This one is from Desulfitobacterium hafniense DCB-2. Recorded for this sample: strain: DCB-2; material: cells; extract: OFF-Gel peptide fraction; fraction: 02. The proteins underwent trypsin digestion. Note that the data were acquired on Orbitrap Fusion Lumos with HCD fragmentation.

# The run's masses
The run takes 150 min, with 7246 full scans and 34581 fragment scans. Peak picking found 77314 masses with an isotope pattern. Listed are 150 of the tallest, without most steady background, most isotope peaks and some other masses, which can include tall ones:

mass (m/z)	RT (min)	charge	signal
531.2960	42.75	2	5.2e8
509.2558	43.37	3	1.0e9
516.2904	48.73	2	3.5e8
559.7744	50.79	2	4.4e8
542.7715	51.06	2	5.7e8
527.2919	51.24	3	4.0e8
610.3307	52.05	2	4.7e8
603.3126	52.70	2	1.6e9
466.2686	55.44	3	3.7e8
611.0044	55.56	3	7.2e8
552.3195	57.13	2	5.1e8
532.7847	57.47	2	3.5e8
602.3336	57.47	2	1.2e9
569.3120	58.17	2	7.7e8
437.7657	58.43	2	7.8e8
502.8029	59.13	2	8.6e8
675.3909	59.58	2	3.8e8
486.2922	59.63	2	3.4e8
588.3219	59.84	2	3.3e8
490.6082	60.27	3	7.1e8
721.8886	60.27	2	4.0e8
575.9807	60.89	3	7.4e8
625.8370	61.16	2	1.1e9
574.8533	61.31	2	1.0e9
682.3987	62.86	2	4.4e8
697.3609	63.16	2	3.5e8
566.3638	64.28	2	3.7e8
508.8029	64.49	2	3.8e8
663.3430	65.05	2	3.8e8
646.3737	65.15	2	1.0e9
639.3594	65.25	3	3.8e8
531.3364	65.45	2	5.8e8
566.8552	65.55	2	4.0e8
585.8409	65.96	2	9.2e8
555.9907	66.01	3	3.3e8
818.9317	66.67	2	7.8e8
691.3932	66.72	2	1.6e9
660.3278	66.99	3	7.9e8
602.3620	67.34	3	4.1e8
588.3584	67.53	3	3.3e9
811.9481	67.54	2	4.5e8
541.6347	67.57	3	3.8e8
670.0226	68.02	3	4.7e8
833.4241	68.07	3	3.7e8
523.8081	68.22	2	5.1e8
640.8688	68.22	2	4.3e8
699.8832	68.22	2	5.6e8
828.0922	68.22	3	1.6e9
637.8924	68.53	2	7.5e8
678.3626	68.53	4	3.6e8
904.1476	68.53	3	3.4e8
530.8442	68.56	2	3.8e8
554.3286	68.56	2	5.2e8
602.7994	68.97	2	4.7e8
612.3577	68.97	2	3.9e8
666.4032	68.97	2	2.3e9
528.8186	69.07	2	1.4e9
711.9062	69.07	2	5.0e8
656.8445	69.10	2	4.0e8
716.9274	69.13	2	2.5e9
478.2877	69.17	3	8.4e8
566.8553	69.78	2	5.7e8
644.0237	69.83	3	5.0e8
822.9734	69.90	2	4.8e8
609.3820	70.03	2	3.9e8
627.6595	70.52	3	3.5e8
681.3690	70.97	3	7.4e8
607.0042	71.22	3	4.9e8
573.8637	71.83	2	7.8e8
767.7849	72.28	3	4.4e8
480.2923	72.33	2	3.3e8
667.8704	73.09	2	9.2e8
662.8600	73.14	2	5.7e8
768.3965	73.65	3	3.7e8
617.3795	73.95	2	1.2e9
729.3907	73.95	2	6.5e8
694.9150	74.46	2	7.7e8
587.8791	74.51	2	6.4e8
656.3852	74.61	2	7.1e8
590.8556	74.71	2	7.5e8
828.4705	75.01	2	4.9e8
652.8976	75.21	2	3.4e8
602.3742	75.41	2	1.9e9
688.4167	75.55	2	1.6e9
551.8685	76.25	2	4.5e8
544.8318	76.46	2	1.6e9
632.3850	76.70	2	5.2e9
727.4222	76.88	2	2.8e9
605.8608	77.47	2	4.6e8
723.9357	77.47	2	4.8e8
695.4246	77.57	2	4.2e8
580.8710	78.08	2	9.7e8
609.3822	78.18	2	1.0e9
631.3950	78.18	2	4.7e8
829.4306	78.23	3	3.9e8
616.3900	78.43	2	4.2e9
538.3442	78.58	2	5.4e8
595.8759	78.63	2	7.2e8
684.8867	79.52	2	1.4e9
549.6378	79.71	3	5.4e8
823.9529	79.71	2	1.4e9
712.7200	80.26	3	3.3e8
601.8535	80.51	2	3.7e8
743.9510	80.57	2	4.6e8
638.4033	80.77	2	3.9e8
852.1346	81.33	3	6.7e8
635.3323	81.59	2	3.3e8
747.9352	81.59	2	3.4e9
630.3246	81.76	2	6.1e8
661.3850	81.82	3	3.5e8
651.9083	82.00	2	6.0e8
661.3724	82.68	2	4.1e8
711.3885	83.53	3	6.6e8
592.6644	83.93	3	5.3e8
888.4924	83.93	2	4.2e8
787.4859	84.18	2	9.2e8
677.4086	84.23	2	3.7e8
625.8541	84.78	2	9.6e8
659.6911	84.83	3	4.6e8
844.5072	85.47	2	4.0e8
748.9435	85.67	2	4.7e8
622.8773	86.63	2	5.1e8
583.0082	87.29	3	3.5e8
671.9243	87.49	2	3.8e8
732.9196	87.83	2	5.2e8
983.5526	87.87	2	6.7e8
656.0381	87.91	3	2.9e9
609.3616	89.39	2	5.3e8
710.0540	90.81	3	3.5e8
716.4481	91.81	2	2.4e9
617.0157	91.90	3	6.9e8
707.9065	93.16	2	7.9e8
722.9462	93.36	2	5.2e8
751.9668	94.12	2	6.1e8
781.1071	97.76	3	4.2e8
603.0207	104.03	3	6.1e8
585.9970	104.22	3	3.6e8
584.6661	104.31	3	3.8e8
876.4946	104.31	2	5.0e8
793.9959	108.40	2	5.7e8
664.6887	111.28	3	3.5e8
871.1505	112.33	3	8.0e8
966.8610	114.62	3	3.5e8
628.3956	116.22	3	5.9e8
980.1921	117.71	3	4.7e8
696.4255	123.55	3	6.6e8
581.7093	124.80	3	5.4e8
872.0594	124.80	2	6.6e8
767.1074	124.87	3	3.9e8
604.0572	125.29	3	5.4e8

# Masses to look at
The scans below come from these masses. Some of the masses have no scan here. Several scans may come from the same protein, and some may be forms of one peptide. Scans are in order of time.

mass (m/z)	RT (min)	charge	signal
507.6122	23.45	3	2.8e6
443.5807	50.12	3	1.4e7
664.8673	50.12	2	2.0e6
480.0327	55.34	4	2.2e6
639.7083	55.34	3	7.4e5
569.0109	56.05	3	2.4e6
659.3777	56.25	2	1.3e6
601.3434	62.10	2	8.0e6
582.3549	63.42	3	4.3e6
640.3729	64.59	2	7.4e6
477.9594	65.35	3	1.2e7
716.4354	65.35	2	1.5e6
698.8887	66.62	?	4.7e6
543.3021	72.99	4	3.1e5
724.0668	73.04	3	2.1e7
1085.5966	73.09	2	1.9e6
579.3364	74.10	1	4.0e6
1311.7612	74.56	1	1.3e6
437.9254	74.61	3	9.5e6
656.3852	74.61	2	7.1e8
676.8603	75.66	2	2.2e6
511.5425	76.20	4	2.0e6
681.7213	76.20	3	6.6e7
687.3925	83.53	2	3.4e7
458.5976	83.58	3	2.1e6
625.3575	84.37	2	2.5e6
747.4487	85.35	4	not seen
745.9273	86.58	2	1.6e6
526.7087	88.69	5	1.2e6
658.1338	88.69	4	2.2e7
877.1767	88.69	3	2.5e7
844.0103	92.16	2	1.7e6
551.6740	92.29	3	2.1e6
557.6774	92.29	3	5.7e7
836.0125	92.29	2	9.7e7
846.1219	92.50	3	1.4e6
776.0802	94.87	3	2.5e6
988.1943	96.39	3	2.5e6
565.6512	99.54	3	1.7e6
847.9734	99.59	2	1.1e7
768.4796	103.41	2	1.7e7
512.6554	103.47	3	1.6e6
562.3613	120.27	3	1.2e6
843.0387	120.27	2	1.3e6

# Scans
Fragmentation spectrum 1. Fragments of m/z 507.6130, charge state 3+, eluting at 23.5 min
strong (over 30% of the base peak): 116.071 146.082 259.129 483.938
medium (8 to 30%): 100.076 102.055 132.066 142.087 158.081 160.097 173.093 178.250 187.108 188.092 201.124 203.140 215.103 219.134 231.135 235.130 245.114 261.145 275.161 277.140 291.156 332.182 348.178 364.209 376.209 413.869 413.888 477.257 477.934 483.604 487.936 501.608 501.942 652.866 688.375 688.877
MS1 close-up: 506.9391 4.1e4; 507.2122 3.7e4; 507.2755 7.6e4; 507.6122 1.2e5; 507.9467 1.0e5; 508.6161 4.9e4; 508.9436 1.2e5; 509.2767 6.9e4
Sequence: unidentified

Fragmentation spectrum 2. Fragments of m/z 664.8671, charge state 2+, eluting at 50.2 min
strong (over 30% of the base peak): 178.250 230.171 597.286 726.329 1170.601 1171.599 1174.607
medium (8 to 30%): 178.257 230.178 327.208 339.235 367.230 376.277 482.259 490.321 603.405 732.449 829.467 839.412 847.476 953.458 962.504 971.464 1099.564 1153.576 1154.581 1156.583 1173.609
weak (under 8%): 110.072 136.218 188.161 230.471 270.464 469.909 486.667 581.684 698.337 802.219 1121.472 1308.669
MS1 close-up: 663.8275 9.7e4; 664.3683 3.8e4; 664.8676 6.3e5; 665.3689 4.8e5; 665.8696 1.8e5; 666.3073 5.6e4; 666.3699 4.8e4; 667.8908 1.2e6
Sequence: (tmt)-HDDEINK(tmt)
Conf.: very strong
Source protein: Uncharacterized protein (Dhaf_2713, B8FWC7)
Peak labels:
mz,ion
376.277,y1 +K(tmt)
490.321,y2 +N
603.405,y3 +I
732.449,y4 +E
847.476,y5 +D
962.504,y6 +D
367.230,b1 +(tmt)-H
482.259,b2 +D
597.286,b3 +D
726.329,b4 +E
839.412,b5 +I
953.458,b6 +N
829.467,y5-18
339.235,a1
698.337,a4
110.072,immonium H
230.171,intact tag

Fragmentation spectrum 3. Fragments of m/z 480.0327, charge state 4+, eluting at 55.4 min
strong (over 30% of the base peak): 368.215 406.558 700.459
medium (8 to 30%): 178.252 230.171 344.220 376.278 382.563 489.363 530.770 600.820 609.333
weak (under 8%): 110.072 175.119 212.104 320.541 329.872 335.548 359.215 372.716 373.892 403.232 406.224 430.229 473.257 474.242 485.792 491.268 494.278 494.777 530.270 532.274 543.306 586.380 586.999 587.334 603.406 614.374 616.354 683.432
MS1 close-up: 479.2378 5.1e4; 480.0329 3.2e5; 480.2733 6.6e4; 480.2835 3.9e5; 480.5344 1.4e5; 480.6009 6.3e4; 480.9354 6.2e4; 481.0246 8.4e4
Sequence: (tmt)-EDRK(tmt)DDPNLK(tmt)
Conf.: very strong
Source protein: Lipoprotein (Dhaf_1485, B8FP12)
Peak labels:
mz,ion
376.278,y1 +K(tmt)
489.363,y2 +L
603.406,y3 +N
700.459,y4 +P
359.215,b1 +(tmt)-E
474.242,b2 +D
329.872,b4^3 +RK(tmt)
368.215,b5^3 +D
609.333,b6^2 +D
406.558,b6^3
586.380,y3-17
683.432,y4-17
485.792,b4-17^2
543.306,b5-17^2
600.820,b6-17^2
212.104,internal PN
230.171,intact tag

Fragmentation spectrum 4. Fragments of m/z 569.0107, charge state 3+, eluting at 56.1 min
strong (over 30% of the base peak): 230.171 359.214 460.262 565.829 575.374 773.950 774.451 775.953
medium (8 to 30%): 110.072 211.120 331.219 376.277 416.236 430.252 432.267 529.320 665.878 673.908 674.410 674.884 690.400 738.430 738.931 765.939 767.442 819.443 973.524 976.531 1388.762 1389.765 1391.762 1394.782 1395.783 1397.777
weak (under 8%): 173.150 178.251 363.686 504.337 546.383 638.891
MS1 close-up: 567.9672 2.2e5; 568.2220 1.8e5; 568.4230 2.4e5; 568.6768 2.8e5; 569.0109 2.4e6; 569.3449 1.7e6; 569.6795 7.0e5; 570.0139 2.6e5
Sequence: (tmt)-EAVK(tmt)EDAQK(tmt)
Conf.: very strong
Source protein: GCN5-related N-acetyltransferase (Dhaf_2686, B8FWA0)
Peak labels:
mz,ion
376.277,y1 +K(tmt)
504.337,y2 +Q
575.374,y3 +A
690.400,y4 +D
819.443,y5 +E
673.908,y8^2 +AVK(tmt)
359.214,b1 +(tmt)-E
430.252,b2 +A
529.320,b3 +V
565.829,b6^2 +K(tmt)ED
331.219,a1
230.171,intact tag
674.410,y8^2 13C

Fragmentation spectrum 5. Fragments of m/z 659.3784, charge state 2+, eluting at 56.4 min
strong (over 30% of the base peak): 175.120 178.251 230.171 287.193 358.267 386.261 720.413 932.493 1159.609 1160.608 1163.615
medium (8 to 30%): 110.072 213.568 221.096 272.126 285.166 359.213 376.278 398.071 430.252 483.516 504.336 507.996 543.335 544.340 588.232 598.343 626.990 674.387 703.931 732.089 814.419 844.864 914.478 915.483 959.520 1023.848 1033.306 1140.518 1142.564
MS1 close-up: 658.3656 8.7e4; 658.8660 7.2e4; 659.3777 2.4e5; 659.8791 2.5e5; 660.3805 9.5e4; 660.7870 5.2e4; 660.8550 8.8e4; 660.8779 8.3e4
Sequence: (tmt)-GVPDSEQK(tmt)
Conf.: moderate
Source protein: RsgI N-terminal anti-sigma domain-containing protein (Dhaf_4760, B8FZ03), if the peptide is right
Peak labels:
mz,ion
376.278,y1 +K(tmt)
504.336,y2 +Q
720.413,y4 +SE
932.493,y6 +PD
287.193,b1 +(tmt)-G
386.261,b2 +V
598.343,b4 +PD
814.419,b6 +SE
914.478,y6-18
358.267,a2
230.171,intact tag

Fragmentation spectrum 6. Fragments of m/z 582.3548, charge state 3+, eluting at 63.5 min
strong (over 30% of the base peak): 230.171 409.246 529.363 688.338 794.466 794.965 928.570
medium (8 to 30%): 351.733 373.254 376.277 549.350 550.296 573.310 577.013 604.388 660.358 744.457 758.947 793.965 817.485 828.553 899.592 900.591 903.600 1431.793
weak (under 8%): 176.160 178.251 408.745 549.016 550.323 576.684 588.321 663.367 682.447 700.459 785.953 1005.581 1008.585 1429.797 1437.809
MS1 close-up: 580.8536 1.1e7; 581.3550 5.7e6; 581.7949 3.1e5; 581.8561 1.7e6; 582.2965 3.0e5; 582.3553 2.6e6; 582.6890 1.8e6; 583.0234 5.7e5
Sequence: (tmt)-K(tmt)DDPNLK(succ)K(tmt)
Conf.: strong
Source protein: Lipoprotein (Dhaf_1485, B8FP12)
Peak labels:
mz,ion
376.277,y1 +K(tmt)
604.388,y2 +K(succ)
928.570,y5 +PNL
351.733,b2^2 +(tmt)-K(tmt)D
817.485,b3 +D
409.246,b3^2
576.684,parent-17^3
230.171,intact tag
577.013,parent-17^3 13C

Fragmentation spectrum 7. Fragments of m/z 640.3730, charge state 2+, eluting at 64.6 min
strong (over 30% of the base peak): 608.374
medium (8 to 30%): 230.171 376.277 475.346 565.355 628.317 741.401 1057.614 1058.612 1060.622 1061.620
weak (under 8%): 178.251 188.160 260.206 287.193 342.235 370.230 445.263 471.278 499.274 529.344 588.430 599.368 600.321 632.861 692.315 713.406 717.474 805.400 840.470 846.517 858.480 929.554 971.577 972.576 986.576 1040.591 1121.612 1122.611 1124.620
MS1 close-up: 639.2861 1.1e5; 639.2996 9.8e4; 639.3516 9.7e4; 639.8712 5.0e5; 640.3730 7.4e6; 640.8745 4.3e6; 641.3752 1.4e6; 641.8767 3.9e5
Sequence: (tmt)-GM(ox)EEIVK(tmt)
Conf.: strong
Source protein: Cation diffusion facilitator family transporter (Dhaf_2381, B8FTH6)
Peak labels:
mz,ion
376.277,y1 +K(tmt)
475.346,y2 +V
588.430,y3 +I
717.474,y4 +E
846.517,y5 +E
287.193,b1 +(tmt)-G
692.315,b4 +M(ox)EE
805.400,b5 +I
929.554,y6-64
370.230,b2-64
499.274,b3-64
628.317,b4-64
741.401,b5-64
840.470,b6-64
608.374,parent-64^2
230.171,intact tag

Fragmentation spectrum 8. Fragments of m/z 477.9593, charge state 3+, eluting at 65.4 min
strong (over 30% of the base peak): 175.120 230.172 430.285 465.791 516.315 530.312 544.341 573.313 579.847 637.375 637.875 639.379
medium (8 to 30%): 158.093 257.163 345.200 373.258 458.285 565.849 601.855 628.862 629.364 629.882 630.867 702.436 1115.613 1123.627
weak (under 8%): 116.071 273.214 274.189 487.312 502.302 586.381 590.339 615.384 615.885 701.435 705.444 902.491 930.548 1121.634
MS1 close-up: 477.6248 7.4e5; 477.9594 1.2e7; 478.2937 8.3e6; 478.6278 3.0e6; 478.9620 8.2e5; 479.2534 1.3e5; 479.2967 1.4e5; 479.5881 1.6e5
Sequence: (tmt)-DLDK(tmt)EVVR
Conf.: very strong
Source protein: Uncharacterized protein (Dhaf_2713, B8FWC7)
Peak labels:
mz,ion
175.120,y1 +R
274.189,y2 +V
373.258,y3 +V
502.302,y4 +E
430.285,y5^2 +K(tmt)
544.341,y7^2 +LD
345.200,b1 +(tmt)-D
458.285,b2 +L
573.313,b3 +D
465.791,b4^2 +K(tmt)
530.312,b5^2 +E
579.847,b6^2 +V
158.093,y1-17
257.163,y2-17
487.312,internal K(tmt)E
586.381,internal LDK(tmt)
230.172,intact tag

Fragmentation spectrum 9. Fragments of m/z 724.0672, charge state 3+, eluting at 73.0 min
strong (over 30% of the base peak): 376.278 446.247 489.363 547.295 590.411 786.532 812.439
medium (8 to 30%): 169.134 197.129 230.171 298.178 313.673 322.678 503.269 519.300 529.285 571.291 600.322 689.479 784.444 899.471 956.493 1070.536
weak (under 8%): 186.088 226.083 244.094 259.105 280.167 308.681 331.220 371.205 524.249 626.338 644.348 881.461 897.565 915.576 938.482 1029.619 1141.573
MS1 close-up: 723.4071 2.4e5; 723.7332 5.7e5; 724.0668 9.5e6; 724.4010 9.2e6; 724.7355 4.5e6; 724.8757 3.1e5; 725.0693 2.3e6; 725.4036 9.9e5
Sequence: (tmt)-TDTPPASGNANEPVTIK(tmt)
Conf.: very strong
Source protein: Lipoprotein (Dhaf_1485, B8FP12)
Peak labels:
mz,ion
376.278,y1 +K(tmt)
489.363,y2 +I
590.411,y3 +T
689.479,y4 +V
786.532,y5 +P
915.576,y6 +E
1029.619,y7 +N
331.220,b1 +(tmt)-T
446.247,b2 +D
547.295,b3 +T
644.348,b4 +P
812.439,b6 +PA
899.471,b7 +S
956.493,b8 +G
1070.536,b9 +N
1141.573,b10 +A
897.565,y6-18
529.285,b3-18
626.338,b4-18
881.461,b7-18
938.482,b8-18
519.300,a3
784.444,a6
169.134,internal PV-28
186.088,internal NA
197.129,internal PV
226.083,internal NE-18
244.094,internal NE
259.105,internal SGN
280.167,internal PVT-18
298.178,internal PVT
524.249,internal PPASGN
230.171,intact tag

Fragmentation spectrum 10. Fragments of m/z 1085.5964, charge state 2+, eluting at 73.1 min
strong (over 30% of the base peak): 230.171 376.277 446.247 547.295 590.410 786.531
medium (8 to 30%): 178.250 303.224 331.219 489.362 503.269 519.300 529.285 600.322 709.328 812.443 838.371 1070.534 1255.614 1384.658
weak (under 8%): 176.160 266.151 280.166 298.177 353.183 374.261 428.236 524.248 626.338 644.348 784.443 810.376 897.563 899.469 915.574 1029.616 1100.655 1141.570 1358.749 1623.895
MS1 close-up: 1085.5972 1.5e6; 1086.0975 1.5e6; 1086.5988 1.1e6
The same neutral mass as scan 9, at another charge and at about the same time. The peaks in common include scan 9's b9, b10, y1, y2, y3, y5, y6 and y7.
Sequence: (tmt)-TDTPPASGNANEPVTIK(tmt)
Conf.: very strong
Source protein: Lipoprotein (Dhaf_1485, B8FP12)
Peak labels:
mz,ion
376.277,y1 +K(tmt)
489.362,y2 +I
590.410,y3 +T
786.531,y5 +PV
915.574,y6 +E
1029.616,y7 +N
1100.655,y8 +A
1358.749,y11 +SGN
1623.895,y14 +PPA
331.219,b1 +(tmt)-T
446.247,b2 +D
547.295,b3 +T
644.348,b4 +P
812.443,b6 +PA
899.469,b7 +S
1070.534,b9 +GN
1141.570,b10 +A
1255.614,b11 +N
1384.658,b12 +E
897.563,y6-18
428.236,b2-18
529.285,b3-18
626.338,b4-18
303.224,a1
519.300,a3
784.443,a6
266.151,internal PPA
280.166,internal PVT-18
298.177,internal PVT
353.183,internal PPAS
524.248,internal PPASGN
230.171,intact tag

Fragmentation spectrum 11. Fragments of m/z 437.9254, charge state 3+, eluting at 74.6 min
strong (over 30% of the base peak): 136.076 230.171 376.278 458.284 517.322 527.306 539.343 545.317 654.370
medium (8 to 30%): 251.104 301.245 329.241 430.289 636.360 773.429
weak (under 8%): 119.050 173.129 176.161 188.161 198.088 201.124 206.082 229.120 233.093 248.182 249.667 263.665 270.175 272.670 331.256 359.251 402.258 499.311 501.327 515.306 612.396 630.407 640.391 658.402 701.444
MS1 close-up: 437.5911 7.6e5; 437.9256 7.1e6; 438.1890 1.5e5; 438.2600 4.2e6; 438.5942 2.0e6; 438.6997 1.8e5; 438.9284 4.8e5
Sequence: (tmt)-VESIDYK(tmt)
Conf.: very strong
Source protein: Small ribosomal subunit protein bS18 (rpsR, Q24MB9)
Peak labels:
mz,ion
376.278,y1 +K(tmt)
539.343,y2 +Y
270.175,y2^2
654.370,y3 +D
329.241,b1 +(tmt)-V
458.284,b2 +E
545.317,b3 +S
658.402,b4 +I
773.429,b5 +D
359.251,y1-17
636.360,y3-18
527.306,b3-18
640.391,b4-18
301.245,a1
430.289,a2
517.322,a3
630.407,a4
173.129,internal SI-28
201.124,internal SI
229.120,internal ID
136.076,immonium Y
230.171,intact tag

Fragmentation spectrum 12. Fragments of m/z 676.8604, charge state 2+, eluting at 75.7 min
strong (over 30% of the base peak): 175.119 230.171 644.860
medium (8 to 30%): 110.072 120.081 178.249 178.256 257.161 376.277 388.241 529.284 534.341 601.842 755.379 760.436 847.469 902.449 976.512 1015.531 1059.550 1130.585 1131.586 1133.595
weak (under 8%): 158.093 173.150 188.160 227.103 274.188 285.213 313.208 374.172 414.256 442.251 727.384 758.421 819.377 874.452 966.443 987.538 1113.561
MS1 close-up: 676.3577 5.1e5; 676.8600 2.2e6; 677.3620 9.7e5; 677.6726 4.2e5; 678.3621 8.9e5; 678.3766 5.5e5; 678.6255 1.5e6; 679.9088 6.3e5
Sequence: (tmt)-M(ox)ESPEFIVR
Conf.: very strong
Source protein: HTH-type transcriptional regulatory protein TyrR (Dhaf_1326, B8G264)
Peak labels:
mz,ion
175.119,y1 +R
274.188,y2 +V
534.341,y4 +FI
760.436,y6 +PE
847.469,y7 +S
976.512,y8 +E
819.377,b5
966.443,b6 +F
158.093,y1-17
257.161,y2-17
442.251,b2-64
529.284,b3-64
755.379,b5-64
902.449,b6-64
1015.531,b7-64
644.860,parent-64^2
374.172,internal PEF
120.081,immonium F
230.171,intact tag

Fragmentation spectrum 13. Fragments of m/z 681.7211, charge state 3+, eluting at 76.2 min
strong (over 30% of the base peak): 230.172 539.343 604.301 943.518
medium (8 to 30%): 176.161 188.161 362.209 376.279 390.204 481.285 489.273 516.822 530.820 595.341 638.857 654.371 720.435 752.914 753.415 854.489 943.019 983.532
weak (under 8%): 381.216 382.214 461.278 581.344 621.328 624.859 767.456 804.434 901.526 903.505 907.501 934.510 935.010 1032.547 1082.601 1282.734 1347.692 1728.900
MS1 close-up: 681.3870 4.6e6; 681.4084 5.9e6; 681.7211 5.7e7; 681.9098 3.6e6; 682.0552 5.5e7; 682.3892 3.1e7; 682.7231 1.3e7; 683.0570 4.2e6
Relative to scan 11, this peptide measures about 731.39 Da heavier. The peaks in common include that scan's y1, y2 and y3.
Sequence: (tmt)-C(cam)VDK(tmt)VESIDYK(tmt)
Conf.: very strong
Source protein: Small ribosomal subunit protein bS18 (rpsR, Q24MB9)
Peak labels:
mz,ion
376.279,y1 +K(tmt)
539.343,y2 +Y
654.371,y3 +D
767.456,y4 +I
854.489,y5 +S
983.532,y6 +E
1082.601,y7 +V
720.435,y8^2 +K(tmt)
390.204,b1 +(tmt)-C(cam)
489.273,b2 +V
604.301,b3 +D
481.285,b4^2 +K(tmt)
530.820,b5^2 +V
595.341,b6^2 +E
638.857,b7^2 +S
752.914,b9^2 +ID
362.209,a1
461.278,a2
230.172,intact tag
753.415,b9^2 13C

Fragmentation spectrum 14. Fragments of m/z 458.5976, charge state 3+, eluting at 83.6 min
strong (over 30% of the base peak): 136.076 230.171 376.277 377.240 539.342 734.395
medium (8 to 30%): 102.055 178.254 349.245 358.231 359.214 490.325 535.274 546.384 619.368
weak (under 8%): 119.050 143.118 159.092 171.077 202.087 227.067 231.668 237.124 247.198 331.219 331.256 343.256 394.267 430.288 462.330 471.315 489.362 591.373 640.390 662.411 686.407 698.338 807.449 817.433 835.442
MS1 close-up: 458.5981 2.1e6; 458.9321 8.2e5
Sequence: (tmt)-FIEDTYK(tmt)
Conf.: very strong
Source protein: Lipoprotein (Dhaf_1485, B8FP12)
Peak labels:
mz,ion
376.277,y1 +K(tmt)
539.342,y2 +Y
640.390,y3 +T
377.240,b1 +(tmt)-F
490.325,b2 +I
619.368,b3 +E
734.395,b4 +D
835.442,b5 +T
817.433,b5-18
349.245,a1
462.330,a2
591.373,a3
807.449,a5
102.055,immonium E
136.076,immonium Y
230.171,intact tag

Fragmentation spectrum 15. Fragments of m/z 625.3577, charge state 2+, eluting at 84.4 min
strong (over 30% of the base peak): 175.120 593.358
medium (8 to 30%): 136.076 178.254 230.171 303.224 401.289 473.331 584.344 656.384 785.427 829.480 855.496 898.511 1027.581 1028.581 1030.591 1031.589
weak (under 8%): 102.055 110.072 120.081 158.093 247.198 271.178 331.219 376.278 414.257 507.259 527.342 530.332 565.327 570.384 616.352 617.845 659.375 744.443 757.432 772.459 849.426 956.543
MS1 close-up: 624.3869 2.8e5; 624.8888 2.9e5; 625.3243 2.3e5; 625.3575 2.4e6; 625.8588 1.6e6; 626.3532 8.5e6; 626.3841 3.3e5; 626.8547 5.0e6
Sequence: (tmt)-TM(ox)IEELIR
Conf.: very strong
Source protein: GCN5-related N-acetyltransferase (Dhaf_2686, B8FWA0)
Peak labels:
mz,ion
175.120,y1 +R
401.289,y3 +LI
530.332,y4 +E
659.375,y5 +E
772.459,y6 +I
331.219,b1 +(tmt)-T
849.426,b5
158.093,y1-17
271.178,y2-17
855.496,y7-64
414.257,b2-64
527.342,b3-64
656.384,b4-64
785.427,b5-64
898.511,b6-64
303.224,a1
593.358,parent-64^2
616.352,parent-18^2
102.055,immonium E
230.171,intact tag

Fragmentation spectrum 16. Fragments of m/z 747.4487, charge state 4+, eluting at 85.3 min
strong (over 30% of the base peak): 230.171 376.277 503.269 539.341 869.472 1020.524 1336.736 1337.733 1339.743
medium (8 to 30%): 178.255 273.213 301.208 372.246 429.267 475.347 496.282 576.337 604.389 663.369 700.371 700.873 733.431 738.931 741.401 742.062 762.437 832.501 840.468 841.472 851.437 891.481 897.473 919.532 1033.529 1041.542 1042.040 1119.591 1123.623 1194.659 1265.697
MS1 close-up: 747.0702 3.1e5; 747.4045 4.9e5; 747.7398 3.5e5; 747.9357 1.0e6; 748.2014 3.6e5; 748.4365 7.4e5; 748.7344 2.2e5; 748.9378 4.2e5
Sequence: (tmt)-LK(tmt)DGAGVTATELDIAENPK(tmt)K(tmt)
Conf.: weak
Source protein: Lipoprotein (Dhaf_1485, B8FP12), if the peptide is right
Peak labels:
mz,ion
376.277,y1 +K(tmt)
230.171,intact tag

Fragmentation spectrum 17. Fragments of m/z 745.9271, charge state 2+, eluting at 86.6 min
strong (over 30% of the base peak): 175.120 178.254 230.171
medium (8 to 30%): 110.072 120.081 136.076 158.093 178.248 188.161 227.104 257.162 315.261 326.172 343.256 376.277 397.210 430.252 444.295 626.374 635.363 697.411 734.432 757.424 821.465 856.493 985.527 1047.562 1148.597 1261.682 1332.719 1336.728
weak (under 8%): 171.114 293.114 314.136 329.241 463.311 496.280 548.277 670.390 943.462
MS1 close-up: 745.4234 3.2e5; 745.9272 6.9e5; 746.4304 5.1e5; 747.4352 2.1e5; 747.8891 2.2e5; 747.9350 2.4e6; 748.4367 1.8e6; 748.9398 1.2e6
Sequence: (tmt)-LYEVSPEVAVR
Conf.: very strong
Source protein: Serine protease (Dhaf_3307, B8G2H5)
Peak labels:
mz,ion
175.120,y1 +R
444.295,y4 +VAV
670.390,y6 +PE
757.424,y7 +S
856.493,y8 +V
985.527,y9 +E
1148.597,y10 +Y
343.256,b1 +(tmt)-L
635.363,b3 +YE
734.432,b4 +V
821.465,b5 +S
1047.562,b7 +PE
158.093,y1-17
257.162,y2-17
315.261,a1
171.114,internal VA
227.104,internal PE
293.114,internal YE
314.136,internal SPE
326.172,internal PEV
397.210,internal PEVA
496.280,internal PEVAV
136.076,immonium Y
230.171,intact tag

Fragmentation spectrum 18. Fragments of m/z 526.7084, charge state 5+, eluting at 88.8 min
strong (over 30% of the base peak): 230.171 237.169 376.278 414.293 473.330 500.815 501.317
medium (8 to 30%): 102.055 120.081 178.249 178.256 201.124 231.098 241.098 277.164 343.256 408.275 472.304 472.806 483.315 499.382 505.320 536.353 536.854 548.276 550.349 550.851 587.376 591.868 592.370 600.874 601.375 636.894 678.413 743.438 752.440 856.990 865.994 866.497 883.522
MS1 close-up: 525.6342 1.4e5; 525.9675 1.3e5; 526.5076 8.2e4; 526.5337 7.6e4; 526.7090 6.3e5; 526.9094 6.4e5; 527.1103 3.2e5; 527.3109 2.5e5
Sequence: (tmt)-LK(tmt)DGAGVTATELDIAENPK(tmt)
Conf.: very strong
Source protein: Lipoprotein (Dhaf_1485, B8FP12)
Peak labels:
mz,ion
376.278,y1 +K(tmt)
473.330,y2 +P
237.169,y2^2
587.376,y3 +N
343.256,b1 +(tmt)-L
408.275,b3^2 +K(tmt)D
472.304,b5^2 +GA
500.815,b6^2 +G
550.349,b7^2 +V
600.874,b8^2 +T
591.868,b8-18^2
201.124,internal VT
231.098,internal TE
102.055,immonium E
230.171,intact tag
501.317,b6^2 13C
550.851,b7^2 13C
592.370,b8-18^2 13C

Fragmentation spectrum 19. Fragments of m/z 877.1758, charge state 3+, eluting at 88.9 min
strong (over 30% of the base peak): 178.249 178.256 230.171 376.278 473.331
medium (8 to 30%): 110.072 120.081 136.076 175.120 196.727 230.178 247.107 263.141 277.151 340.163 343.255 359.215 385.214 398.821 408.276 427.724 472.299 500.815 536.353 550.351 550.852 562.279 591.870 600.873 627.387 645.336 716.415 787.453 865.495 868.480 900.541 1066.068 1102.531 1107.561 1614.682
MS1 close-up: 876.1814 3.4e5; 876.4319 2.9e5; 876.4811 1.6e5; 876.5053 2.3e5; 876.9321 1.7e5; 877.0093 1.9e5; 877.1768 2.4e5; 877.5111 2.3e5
The same neutral mass as scan 18, at another charge and at about the same time. Recurring here: scan 18's b1, b3^2, b5^2, b6^2, b7^2, b8^2, y1 and y2.
Sequence: (tmt)-LK(tmt)DGAGVTATELDIAENPK(tmt)
Conf.: very strong
Source protein: Lipoprotein (Dhaf_1485, B8FP12)
Peak labels:
mz,ion
376.278,y1 +K(tmt)
473.331,y2 +P
716.415,y4 +EN
787.453,y5 +A
900.541,y6 +I
343.255,b1 +(tmt)-L
408.276,b3^2 +K(tmt)D
472.299,b5^2 +GA
500.815,b6^2 +G
550.351,b7^2 +V
600.873,b8^2 +T
865.495,b13^2
591.870,b8-18^2
627.387,b9-18^2
230.171,intact tag
550.852,b7^2 13C

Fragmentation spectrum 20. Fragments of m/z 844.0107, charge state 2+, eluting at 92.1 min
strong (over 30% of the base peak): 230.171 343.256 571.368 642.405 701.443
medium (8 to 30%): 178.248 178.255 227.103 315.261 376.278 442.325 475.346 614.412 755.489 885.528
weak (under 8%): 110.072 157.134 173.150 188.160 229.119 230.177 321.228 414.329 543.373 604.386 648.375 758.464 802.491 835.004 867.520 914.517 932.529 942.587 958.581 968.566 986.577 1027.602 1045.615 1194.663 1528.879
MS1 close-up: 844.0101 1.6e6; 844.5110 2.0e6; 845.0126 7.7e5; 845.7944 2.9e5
Sequence: unknown

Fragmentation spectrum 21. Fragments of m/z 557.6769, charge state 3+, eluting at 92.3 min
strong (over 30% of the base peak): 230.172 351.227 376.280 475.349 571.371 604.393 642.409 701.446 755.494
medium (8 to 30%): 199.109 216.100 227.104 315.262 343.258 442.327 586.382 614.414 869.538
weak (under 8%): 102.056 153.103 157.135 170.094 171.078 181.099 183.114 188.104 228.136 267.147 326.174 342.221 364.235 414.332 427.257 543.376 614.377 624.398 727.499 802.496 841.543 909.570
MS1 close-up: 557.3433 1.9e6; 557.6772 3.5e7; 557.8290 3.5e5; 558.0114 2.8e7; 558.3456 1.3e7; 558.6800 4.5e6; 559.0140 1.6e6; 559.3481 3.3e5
Sequence: (tmt)-LVEALNTPEVK(tmt)
Conf.: very strong
Source protein: Lipoprotein (Dhaf_1485, B8FP12)
Peak labels:
mz,ion
376.280,y1 +K(tmt)
475.349,y2 +V
604.393,y3 +E
701.446,y4 +P
351.227,y4^2
802.496,y5 +T
343.258,b1 +(tmt)-L
442.327,b2 +V
571.371,b3 +E
642.409,b4 +A
755.494,b5 +L
869.538,b6 +N
586.382,y3-18
342.221,y4-18^2
624.398,b4-18
315.262,a1
414.332,a2
543.376,a3
614.414,a4
727.499,a5
841.543,a6
181.099,internal TP-18
188.104,internal NT-28
199.109,internal TP
216.100,internal NT
227.104,internal PE
228.136,internal LN
326.174,internal PEV
102.056,immonium E
230.172,intact tag

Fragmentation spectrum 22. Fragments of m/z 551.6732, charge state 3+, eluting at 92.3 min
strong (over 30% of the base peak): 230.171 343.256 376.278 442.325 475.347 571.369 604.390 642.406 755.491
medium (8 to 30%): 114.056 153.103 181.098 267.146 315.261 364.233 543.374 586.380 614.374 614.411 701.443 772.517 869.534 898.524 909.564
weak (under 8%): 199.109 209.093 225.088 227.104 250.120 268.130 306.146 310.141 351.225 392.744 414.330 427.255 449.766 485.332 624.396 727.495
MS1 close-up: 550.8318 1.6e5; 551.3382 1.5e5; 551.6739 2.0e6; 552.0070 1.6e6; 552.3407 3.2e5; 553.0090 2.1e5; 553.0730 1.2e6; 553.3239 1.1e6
Relative to scan 21, the neutral mass is about 18.01 Da lighter. Shared peaks include scan 21's b4, b5, b6, y1, y2, y3, y4 and y4^2.
Sequence: (tmt)-LVEALNT(-h2o)PEVK(tmt)
Conf.: strong
Source protein: Lipoprotein (Dhaf_1485, B8FP12)
Peak labels:
mz,ion
376.278,y1 +K(tmt)
475.347,y2 +V
604.390,y3 +E
701.443,y4 +P
351.225,y4^2
392.744,y5^2 +T(-h2o)
898.524,y6 +N
449.766,y6^2
343.256,b1 +(tmt)-L
442.325,b2 +V
571.369,b3 +E
642.406,b4 +A
755.491,b5 +L
869.534,b6 +N
586.380,y3-18
624.396,b4-18
315.261,a1
414.330,a2
543.374,a3
614.411,a4
727.495,a5
153.103,internal T(-h2o)P-28
181.098,internal T(-h2o)P
199.109,internal PE-28
209.093,internal PE-18
227.104,internal PE
310.141,internal T(-h2o)PE
230.171,intact tag

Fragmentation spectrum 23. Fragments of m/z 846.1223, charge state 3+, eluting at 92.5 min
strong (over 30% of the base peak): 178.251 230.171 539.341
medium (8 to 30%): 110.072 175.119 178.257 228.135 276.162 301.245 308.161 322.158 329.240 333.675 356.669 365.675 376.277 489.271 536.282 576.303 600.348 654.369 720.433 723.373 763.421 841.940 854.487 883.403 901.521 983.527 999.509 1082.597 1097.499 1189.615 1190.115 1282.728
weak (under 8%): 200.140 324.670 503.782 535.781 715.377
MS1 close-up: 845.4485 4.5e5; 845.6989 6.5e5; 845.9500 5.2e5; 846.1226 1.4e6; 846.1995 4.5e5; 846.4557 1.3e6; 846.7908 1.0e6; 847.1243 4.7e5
Relative to scan 13, this peptide measures about 493.20 Da heavier. Shared peaks include that scan's y1, y2, y3, y5, y6, y7 and y8^2. Shifted by that mass, divided by the ion's charge: that scan's b1 to 883.403 (b5 here), b3 to 1097.499 (b7 here), b6^2 to 841.940 (b10^2 here), b9^2 to 999.509 (b13^2 here).
Sequence: (tmt)-VC(cam)SFC(cam)VDK(tmt)VESIDYK(tmt)
Conf.: very strong
Source protein: Small ribosomal subunit protein bS18 (rpsR, Q24MB9)
Peak labels:
mz,ion
376.277,y1 +K(tmt)
539.341,y2 +Y
654.369,y3 +D
854.487,y5 +SI
983.527,y6 +E
1082.597,y7 +V
720.433,y8^2 +K(tmt)
329.240,b1 +(tmt)-V
489.271,b2 +C(cam)
576.303,b3 +S
723.373,b4 +F
883.403,b5 +C(cam)
1097.499,b7 +VD
841.940,b10^2 +K(tmt)VE
999.509,b13^2 +SID
301.245,a1
230.171,intact tag

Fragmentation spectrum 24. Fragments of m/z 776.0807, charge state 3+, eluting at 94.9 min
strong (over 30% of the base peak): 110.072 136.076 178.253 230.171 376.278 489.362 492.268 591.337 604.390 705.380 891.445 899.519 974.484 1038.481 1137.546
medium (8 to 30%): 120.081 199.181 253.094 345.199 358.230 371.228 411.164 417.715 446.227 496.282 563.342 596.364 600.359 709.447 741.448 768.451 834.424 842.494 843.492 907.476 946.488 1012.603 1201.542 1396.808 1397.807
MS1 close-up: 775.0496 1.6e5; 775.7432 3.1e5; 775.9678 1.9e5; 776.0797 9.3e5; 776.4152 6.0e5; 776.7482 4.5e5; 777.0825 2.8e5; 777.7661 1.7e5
Sequence: (tmt)-DFVNEGM(ox)YIIGTHDLK(tmt)
Conf.: very strong
Source protein: Cation diffusion facilitator family transporter (Dhaf_2381, B8FTH6)
Peak labels:
mz,ion
376.278,y1 +K(tmt)
489.362,y2 +L
604.390,y3 +D
741.448,y4 +H
371.228,y4^2
842.494,y5 +T
899.519,y6 +G
1012.603,y7 +I
563.342,y8^2 +I
345.199,b1 +(tmt)-D
492.268,b2 +F
591.337,b3 +V
705.380,b4 +N
834.424,b5 +E
891.445,b6 +G
1038.481,b7 +M(ox)
1201.542,b8 +Y
974.484,b7-64
1137.546,b8-64
253.094,internal HD
411.164,internal GTHD
110.072,immonium H
120.081,immonium F
136.076,immonium Y
230.171,intact tag

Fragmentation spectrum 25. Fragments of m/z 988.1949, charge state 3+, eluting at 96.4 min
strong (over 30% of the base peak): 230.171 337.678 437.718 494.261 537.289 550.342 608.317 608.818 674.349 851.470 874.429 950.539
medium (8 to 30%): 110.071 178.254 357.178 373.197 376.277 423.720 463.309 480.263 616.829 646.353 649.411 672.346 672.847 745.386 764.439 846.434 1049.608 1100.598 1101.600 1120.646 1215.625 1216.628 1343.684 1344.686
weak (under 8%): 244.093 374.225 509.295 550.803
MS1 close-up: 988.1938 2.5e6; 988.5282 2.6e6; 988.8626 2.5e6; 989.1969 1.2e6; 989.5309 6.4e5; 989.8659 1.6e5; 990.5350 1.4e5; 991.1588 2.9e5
Sequence: (tmt)-GSYHAEILDQISNNAAVVSDVSSK(tmt)
Conf.: very strong
Source protein: Periplasmic binding protein (Dhaf_4265, B8FUK0)
Peak labels:
mz,ion
376.277,y1 +K(tmt)
463.309,y2 +S
550.342,y3 +S
649.411,y4 +V
764.439,y5 +D
851.470,y6 +S
950.539,y7 +V
1049.608,y8 +V
1120.646,y9 +A
374.225,b2 +(tmt)-GS
537.289,b3 +Y
674.349,b4 +H
337.678,b4^2
745.386,b5 +A
373.197,b5^2
874.429,b6 +E
437.718,b6^2
494.261,b7^2 +I
1100.598,b8 +L
550.803,b8^2
1215.625,b9 +D
608.317,b9^2
1343.684,b10 +Q
672.346,b10^2
509.295,a3
646.353,a4
846.434,a6
244.093,internal DQ
357.178,internal LDQ
110.071,immonium H
230.171,intact tag
608.818,b9^2 13C
672.847,b10^2 13C
1101.600,b8 13C
1216.628,b9 13C
1344.686,b10 13C

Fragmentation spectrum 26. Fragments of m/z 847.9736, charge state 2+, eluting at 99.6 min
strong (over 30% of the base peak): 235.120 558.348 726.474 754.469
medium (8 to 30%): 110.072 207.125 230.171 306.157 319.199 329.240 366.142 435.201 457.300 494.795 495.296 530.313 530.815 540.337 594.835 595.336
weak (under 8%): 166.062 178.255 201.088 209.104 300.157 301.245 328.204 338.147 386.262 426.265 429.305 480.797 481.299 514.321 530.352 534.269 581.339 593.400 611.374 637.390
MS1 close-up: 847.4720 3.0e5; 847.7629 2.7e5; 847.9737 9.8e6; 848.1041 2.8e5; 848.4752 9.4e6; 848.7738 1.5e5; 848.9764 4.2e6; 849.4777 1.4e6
Sequence: (tmt)-VGATPVPHAEVLEF
Conf.: very strong
Source protein: Lipoprotein (Dhaf_1485, B8FP12)
Peak labels:
mz,ion
329.240,b1 +(tmt)-V
386.262,b2 +G
457.300,b3 +A
558.348,b4 +T
754.469,b6 +PV
494.795,b8^2 +PH
530.313,b9^2 +A
594.835,b10^2 +E
540.337,b4-18
637.390,b5-18
301.245,a1
429.305,a3
530.352,a4
726.474,a6
201.088,internal AE
207.125,internal PH-28
209.104,internal HA
235.120,internal PH
300.157,internal AEV
306.157,internal PHA
338.147,internal HAE
435.201,internal PHAE
534.269,internal PHAEV
110.072,immonium H
230.171,intact tag

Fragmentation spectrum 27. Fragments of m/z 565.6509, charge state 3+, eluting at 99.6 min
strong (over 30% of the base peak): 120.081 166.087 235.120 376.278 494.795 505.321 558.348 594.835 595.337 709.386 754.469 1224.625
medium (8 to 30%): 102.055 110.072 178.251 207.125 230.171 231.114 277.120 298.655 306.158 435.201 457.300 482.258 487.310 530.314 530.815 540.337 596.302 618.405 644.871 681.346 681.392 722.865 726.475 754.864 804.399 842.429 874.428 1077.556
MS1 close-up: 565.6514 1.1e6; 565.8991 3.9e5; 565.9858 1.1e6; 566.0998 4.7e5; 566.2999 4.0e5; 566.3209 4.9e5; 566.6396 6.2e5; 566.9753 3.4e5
The same neutral mass as scan 26, at another charge and at about the same time. The peaks in common include that scan's b3, b4, b6, b8^2, b9^2 and b10^2.
Sequence: (tmt)-VGATPVPHAEVLEF
Conf.: very strong
Source protein: Lipoprotein (Dhaf_1485, B8FP12)
Peak labels:
mz,ion
166.087,y1 +F
457.300,b3 +(tmt)-VGA
558.348,b4 +T
754.469,b6 +PV
494.795,b8^2 +PH
530.314,b9^2 +A
594.835,b10^2 +E
277.120,y2-18
540.337,b4-18
726.475,a6
306.158,internal PHA
435.201,internal PHAE
102.055,immonium E
110.072,immonium H
120.081,immonium F
230.171,intact tag
530.815,b9^2 13C
595.337,b10^2 13C

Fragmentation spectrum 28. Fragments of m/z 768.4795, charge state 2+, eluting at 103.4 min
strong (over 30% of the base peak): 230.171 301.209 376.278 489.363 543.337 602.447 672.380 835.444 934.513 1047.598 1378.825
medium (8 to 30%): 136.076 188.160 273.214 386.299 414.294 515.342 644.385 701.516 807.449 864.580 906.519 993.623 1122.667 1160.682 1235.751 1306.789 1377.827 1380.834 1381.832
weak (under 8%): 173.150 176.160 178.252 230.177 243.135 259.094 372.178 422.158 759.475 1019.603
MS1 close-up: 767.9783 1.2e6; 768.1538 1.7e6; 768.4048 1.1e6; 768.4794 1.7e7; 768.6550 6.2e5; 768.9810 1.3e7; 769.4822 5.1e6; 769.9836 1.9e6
Sequence: (tmt)-AIEEYVLLK(tmt)
Conf.: very strong
Source protein: Cof-like hydrolase (Dhaf_4730, B8FYX3)
Peak labels:
mz,ion
376.278,y1 +K(tmt)
489.363,y2 +L
602.447,y3 +L
701.516,y4 +V
864.580,y5 +Y
993.623,y6 +E
1122.667,y7 +E
1235.751,y8 +I
301.209,b1 +(tmt)-A
414.294,b2 +I
543.337,b3 +E
672.380,b4 +E
835.444,b5 +Y
934.513,b6 +V
1047.598,b7 +L
1160.682,b8 +L
273.214,a1
386.299,a2
515.342,a3
644.385,a4
807.449,a5
906.519,a6
1019.603,a7
759.475,parent-18^2
243.135,internal IE
259.094,internal EE
372.178,internal IEE
422.158,internal EEY
136.076,immonium Y
230.171,intact tag

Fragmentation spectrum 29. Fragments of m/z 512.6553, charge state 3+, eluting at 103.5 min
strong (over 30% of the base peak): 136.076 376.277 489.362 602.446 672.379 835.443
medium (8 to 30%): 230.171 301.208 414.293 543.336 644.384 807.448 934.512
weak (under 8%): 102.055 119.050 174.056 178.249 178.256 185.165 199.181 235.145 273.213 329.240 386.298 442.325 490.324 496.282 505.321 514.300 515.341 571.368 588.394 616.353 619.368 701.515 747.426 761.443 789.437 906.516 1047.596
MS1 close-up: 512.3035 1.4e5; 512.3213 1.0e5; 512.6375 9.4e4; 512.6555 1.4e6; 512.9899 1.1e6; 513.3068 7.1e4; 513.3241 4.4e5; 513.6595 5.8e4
Same neutral mass as scan 28, at another charge and at about the same time. Recurring here: that scan's b4, b5, b6, b7, y1, y2, y3 and y4.
Sequence: (tmt)-AIEEYVLLK(tmt)
Conf.: very strong
Source protein: Cof-like hydrolase (Dhaf_4730, B8FYX3)
Peak labels:
mz,ion
376.277,y1 +K(tmt)
489.362,y2 +L
602.446,y3 +L
701.515,y4 +V
301.208,b1 +(tmt)-A
414.293,b2 +I
543.336,b3 +E
672.379,b4 +E
835.443,b5 +Y
934.512,b6 +V
1047.596,b7 +L
273.213,a1
386.298,a2
515.341,a3
644.384,a4
807.448,a5
906.516,a6
102.055,immonium E
136.076,immonium Y
230.171,intact tag

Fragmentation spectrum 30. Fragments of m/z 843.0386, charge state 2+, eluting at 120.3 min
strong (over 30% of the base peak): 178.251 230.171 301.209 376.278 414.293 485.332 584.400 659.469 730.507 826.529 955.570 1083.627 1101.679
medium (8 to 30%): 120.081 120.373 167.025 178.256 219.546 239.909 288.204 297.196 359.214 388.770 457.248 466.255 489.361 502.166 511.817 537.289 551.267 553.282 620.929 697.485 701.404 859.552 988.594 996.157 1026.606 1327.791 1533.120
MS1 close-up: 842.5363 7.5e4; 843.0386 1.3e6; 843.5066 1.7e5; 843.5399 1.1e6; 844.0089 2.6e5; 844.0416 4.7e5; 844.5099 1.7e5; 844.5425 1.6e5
Sequence: (tmt)-ALAVLEQ(deam)AGLIK(tmt)
Conf.: very strong
Source protein: Lipoprotein (Dhaf_1485, B8FP12)
Peak labels:
mz,ion
376.278,y1 +K(tmt)
489.361,y2 +I
659.469,y4 +GL
730.507,y5 +A
859.552,y6 +Q(deam)
988.594,y7 +E
1101.679,y8 +L
301.209,b1 +(tmt)-A
414.293,b2 +L
485.332,b3 +A
584.400,b4 +V
697.485,b5 +L
826.529,b6 +E
955.570,b7 +Q(deam)
1026.606,b8 +A
1083.627,b9 +G
230.171,intact tag

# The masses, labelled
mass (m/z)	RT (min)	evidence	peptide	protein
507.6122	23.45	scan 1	no label	-
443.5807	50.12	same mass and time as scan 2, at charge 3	(tmt)-HDDEINK(tmt)	Uncharacterized protein (B8FWC7)
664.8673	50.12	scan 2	(tmt)-HDDEINK(tmt)	Uncharacterized protein (B8FWC7)
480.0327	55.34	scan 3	(tmt)-EDRK(tmt)DDPNLK(tmt)	Lipoprotein (B8FP12)
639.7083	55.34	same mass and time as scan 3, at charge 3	(tmt)-EDRK(tmt)DDPNLK(tmt)	Lipoprotein (B8FP12)
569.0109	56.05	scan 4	(tmt)-EAVK(tmt)EDAQK(tmt)	GCN5-related N-acetyltransferase (B8FWA0)
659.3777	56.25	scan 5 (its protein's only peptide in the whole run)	(tmt)-GVPDSEQK(tmt) (uncertain)	RsgI N-terminal anti-sigma domain-containing protein (B8FZ03), if the peptide is right (rests on one peptide)
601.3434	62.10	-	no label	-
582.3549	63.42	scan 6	(tmt)-K(tmt)DDPNLK(succ)K(tmt)	Lipoprotein (B8FP12)
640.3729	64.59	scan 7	(tmt)-GM(ox)EEIVK(tmt)	Cation diffusion facilitator family transporter (B8FTH6)
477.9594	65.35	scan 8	(tmt)-DLDK(tmt)EVVR	Uncharacterized protein (B8FWC7)
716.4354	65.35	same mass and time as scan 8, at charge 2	(tmt)-DLDK(tmt)EVVR	Uncharacterized protein (B8FWC7)
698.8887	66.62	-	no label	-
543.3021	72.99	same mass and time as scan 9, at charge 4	(tmt)-TDTPPASGNANEPVTIK(tmt)	Lipoprotein (B8FP12)
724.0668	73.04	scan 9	(tmt)-TDTPPASGNANEPVTIK(tmt)	Lipoprotein (B8FP12)
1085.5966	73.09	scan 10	(tmt)-TDTPPASGNANEPVTIK(tmt)	Lipoprotein (B8FP12)
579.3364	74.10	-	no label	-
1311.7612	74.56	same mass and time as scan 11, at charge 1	(tmt)-VESIDYK(tmt)	rpsR
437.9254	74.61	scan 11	(tmt)-VESIDYK(tmt)	rpsR
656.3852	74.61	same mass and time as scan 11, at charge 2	(tmt)-VESIDYK(tmt)	rpsR
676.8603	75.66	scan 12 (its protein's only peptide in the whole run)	(tmt)-M(ox)ESPEFIVR	HTH-type transcriptional regulatory protein TyrR (B8G264) (rests on one peptide)
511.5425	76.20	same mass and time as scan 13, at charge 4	(tmt)-C(cam)VDK(tmt)VESIDYK(tmt)	rpsR
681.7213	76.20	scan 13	(tmt)-C(cam)VDK(tmt)VESIDYK(tmt)	rpsR
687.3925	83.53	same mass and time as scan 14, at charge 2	(tmt)-FIEDTYK(tmt)	Lipoprotein (B8FP12)
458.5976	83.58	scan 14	(tmt)-FIEDTYK(tmt)	Lipoprotein (B8FP12)
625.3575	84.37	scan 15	(tmt)-TM(ox)IEELIR	GCN5-related N-acetyltransferase (B8FWA0)
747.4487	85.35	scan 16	(tmt)-LK(tmt)DGAGVTATELDIAENPK(tmt)K(tmt) (uncertain)	Lipoprotein (B8FP12), if the peptide is right
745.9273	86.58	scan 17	(tmt)-LYEVSPEVAVR	Serine protease (B8G2H5)
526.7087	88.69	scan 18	(tmt)-LK(tmt)DGAGVTATELDIAENPK(tmt)	Lipoprotein (B8FP12)
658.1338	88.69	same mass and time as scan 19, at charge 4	(tmt)-LK(tmt)DGAGVTATELDIAENPK(tmt)	Lipoprotein (B8FP12)
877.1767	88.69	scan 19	(tmt)-LK(tmt)DGAGVTATELDIAENPK(tmt)	Lipoprotein (B8FP12)
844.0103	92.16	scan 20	no label	-
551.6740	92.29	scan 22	(tmt)-LVEALNT(-h2o)PEVK(tmt)	Lipoprotein (B8FP12)
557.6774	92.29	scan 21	(tmt)-LVEALNTPEVK(tmt)	Lipoprotein (B8FP12)
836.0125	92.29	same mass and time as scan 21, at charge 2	(tmt)-LVEALNTPEVK(tmt)	Lipoprotein (B8FP12)
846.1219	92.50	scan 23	(tmt)-VC(cam)SFC(cam)VDK(tmt)VESIDYK(tmt)	rpsR
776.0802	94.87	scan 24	(tmt)-DFVNEGM(ox)YIIGTHDLK(tmt)	Cation diffusion facilitator family transporter (B8FTH6)
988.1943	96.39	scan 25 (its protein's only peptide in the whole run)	(tmt)-GSYHAEILDQISNNAAVVSDVSSK(tmt)	Periplasmic binding protein (B8FUK0) (rests on one peptide)
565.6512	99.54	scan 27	(tmt)-VGATPVPHAEVLEF	Lipoprotein (B8FP12)
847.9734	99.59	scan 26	(tmt)-VGATPVPHAEVLEF	Lipoprotein (B8FP12)
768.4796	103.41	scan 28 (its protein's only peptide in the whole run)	(tmt)-AIEEYVLLK(tmt)	Cof-like hydrolase (B8FYX3) (rests on one peptide)
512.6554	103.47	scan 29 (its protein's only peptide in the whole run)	(tmt)-AIEEYVLLK(tmt)	Cof-like hydrolase (B8FYX3) (rests on one peptide)
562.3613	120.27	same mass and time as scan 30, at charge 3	(tmt)-ALAVLEQ(deam)AGLIK(tmt)	Lipoprotein (B8FP12)
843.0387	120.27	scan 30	(tmt)-ALAVLEQ(deam)AGLIK(tmt)	Lipoprotein (B8FP12)

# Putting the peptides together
- Scans 2 and 8: 2 peptides of Uncharacterized protein (Dhaf_2713, B8FWC7). These scans cover residues 52-66 of its 70 residues.
- Scans 3, 6, 9, 10, 14, 18, 19, 21, 22, 26, 27 and 30: 8 peptides of Lipoprotein (Dhaf_1485, B8FP12). These scans cover residues 30-60, 155-185, 245-266 and 268-274 of its 281 residues. Scan 16 may belong here too.
- Scans 4 and 15: 2 peptides of GCN5-related N-acetyltransferase (Dhaf_2686, B8FWA0). These scans cover residues 16-24 and 113-120 of its 178 residues.
- Scans 7 and 24: 2 peptides of Cation diffusion facilitator family transporter (Dhaf_2381, B8FTH6). These scans cover residues 237-252 and 313-319 of its 388 residues.
- Scans 11, 13 and 23: 3 peptides of Small ribosomal subunit protein bS18 (rpsR, Q24MB9). These scans cover residues 13-27 of its 76 residues.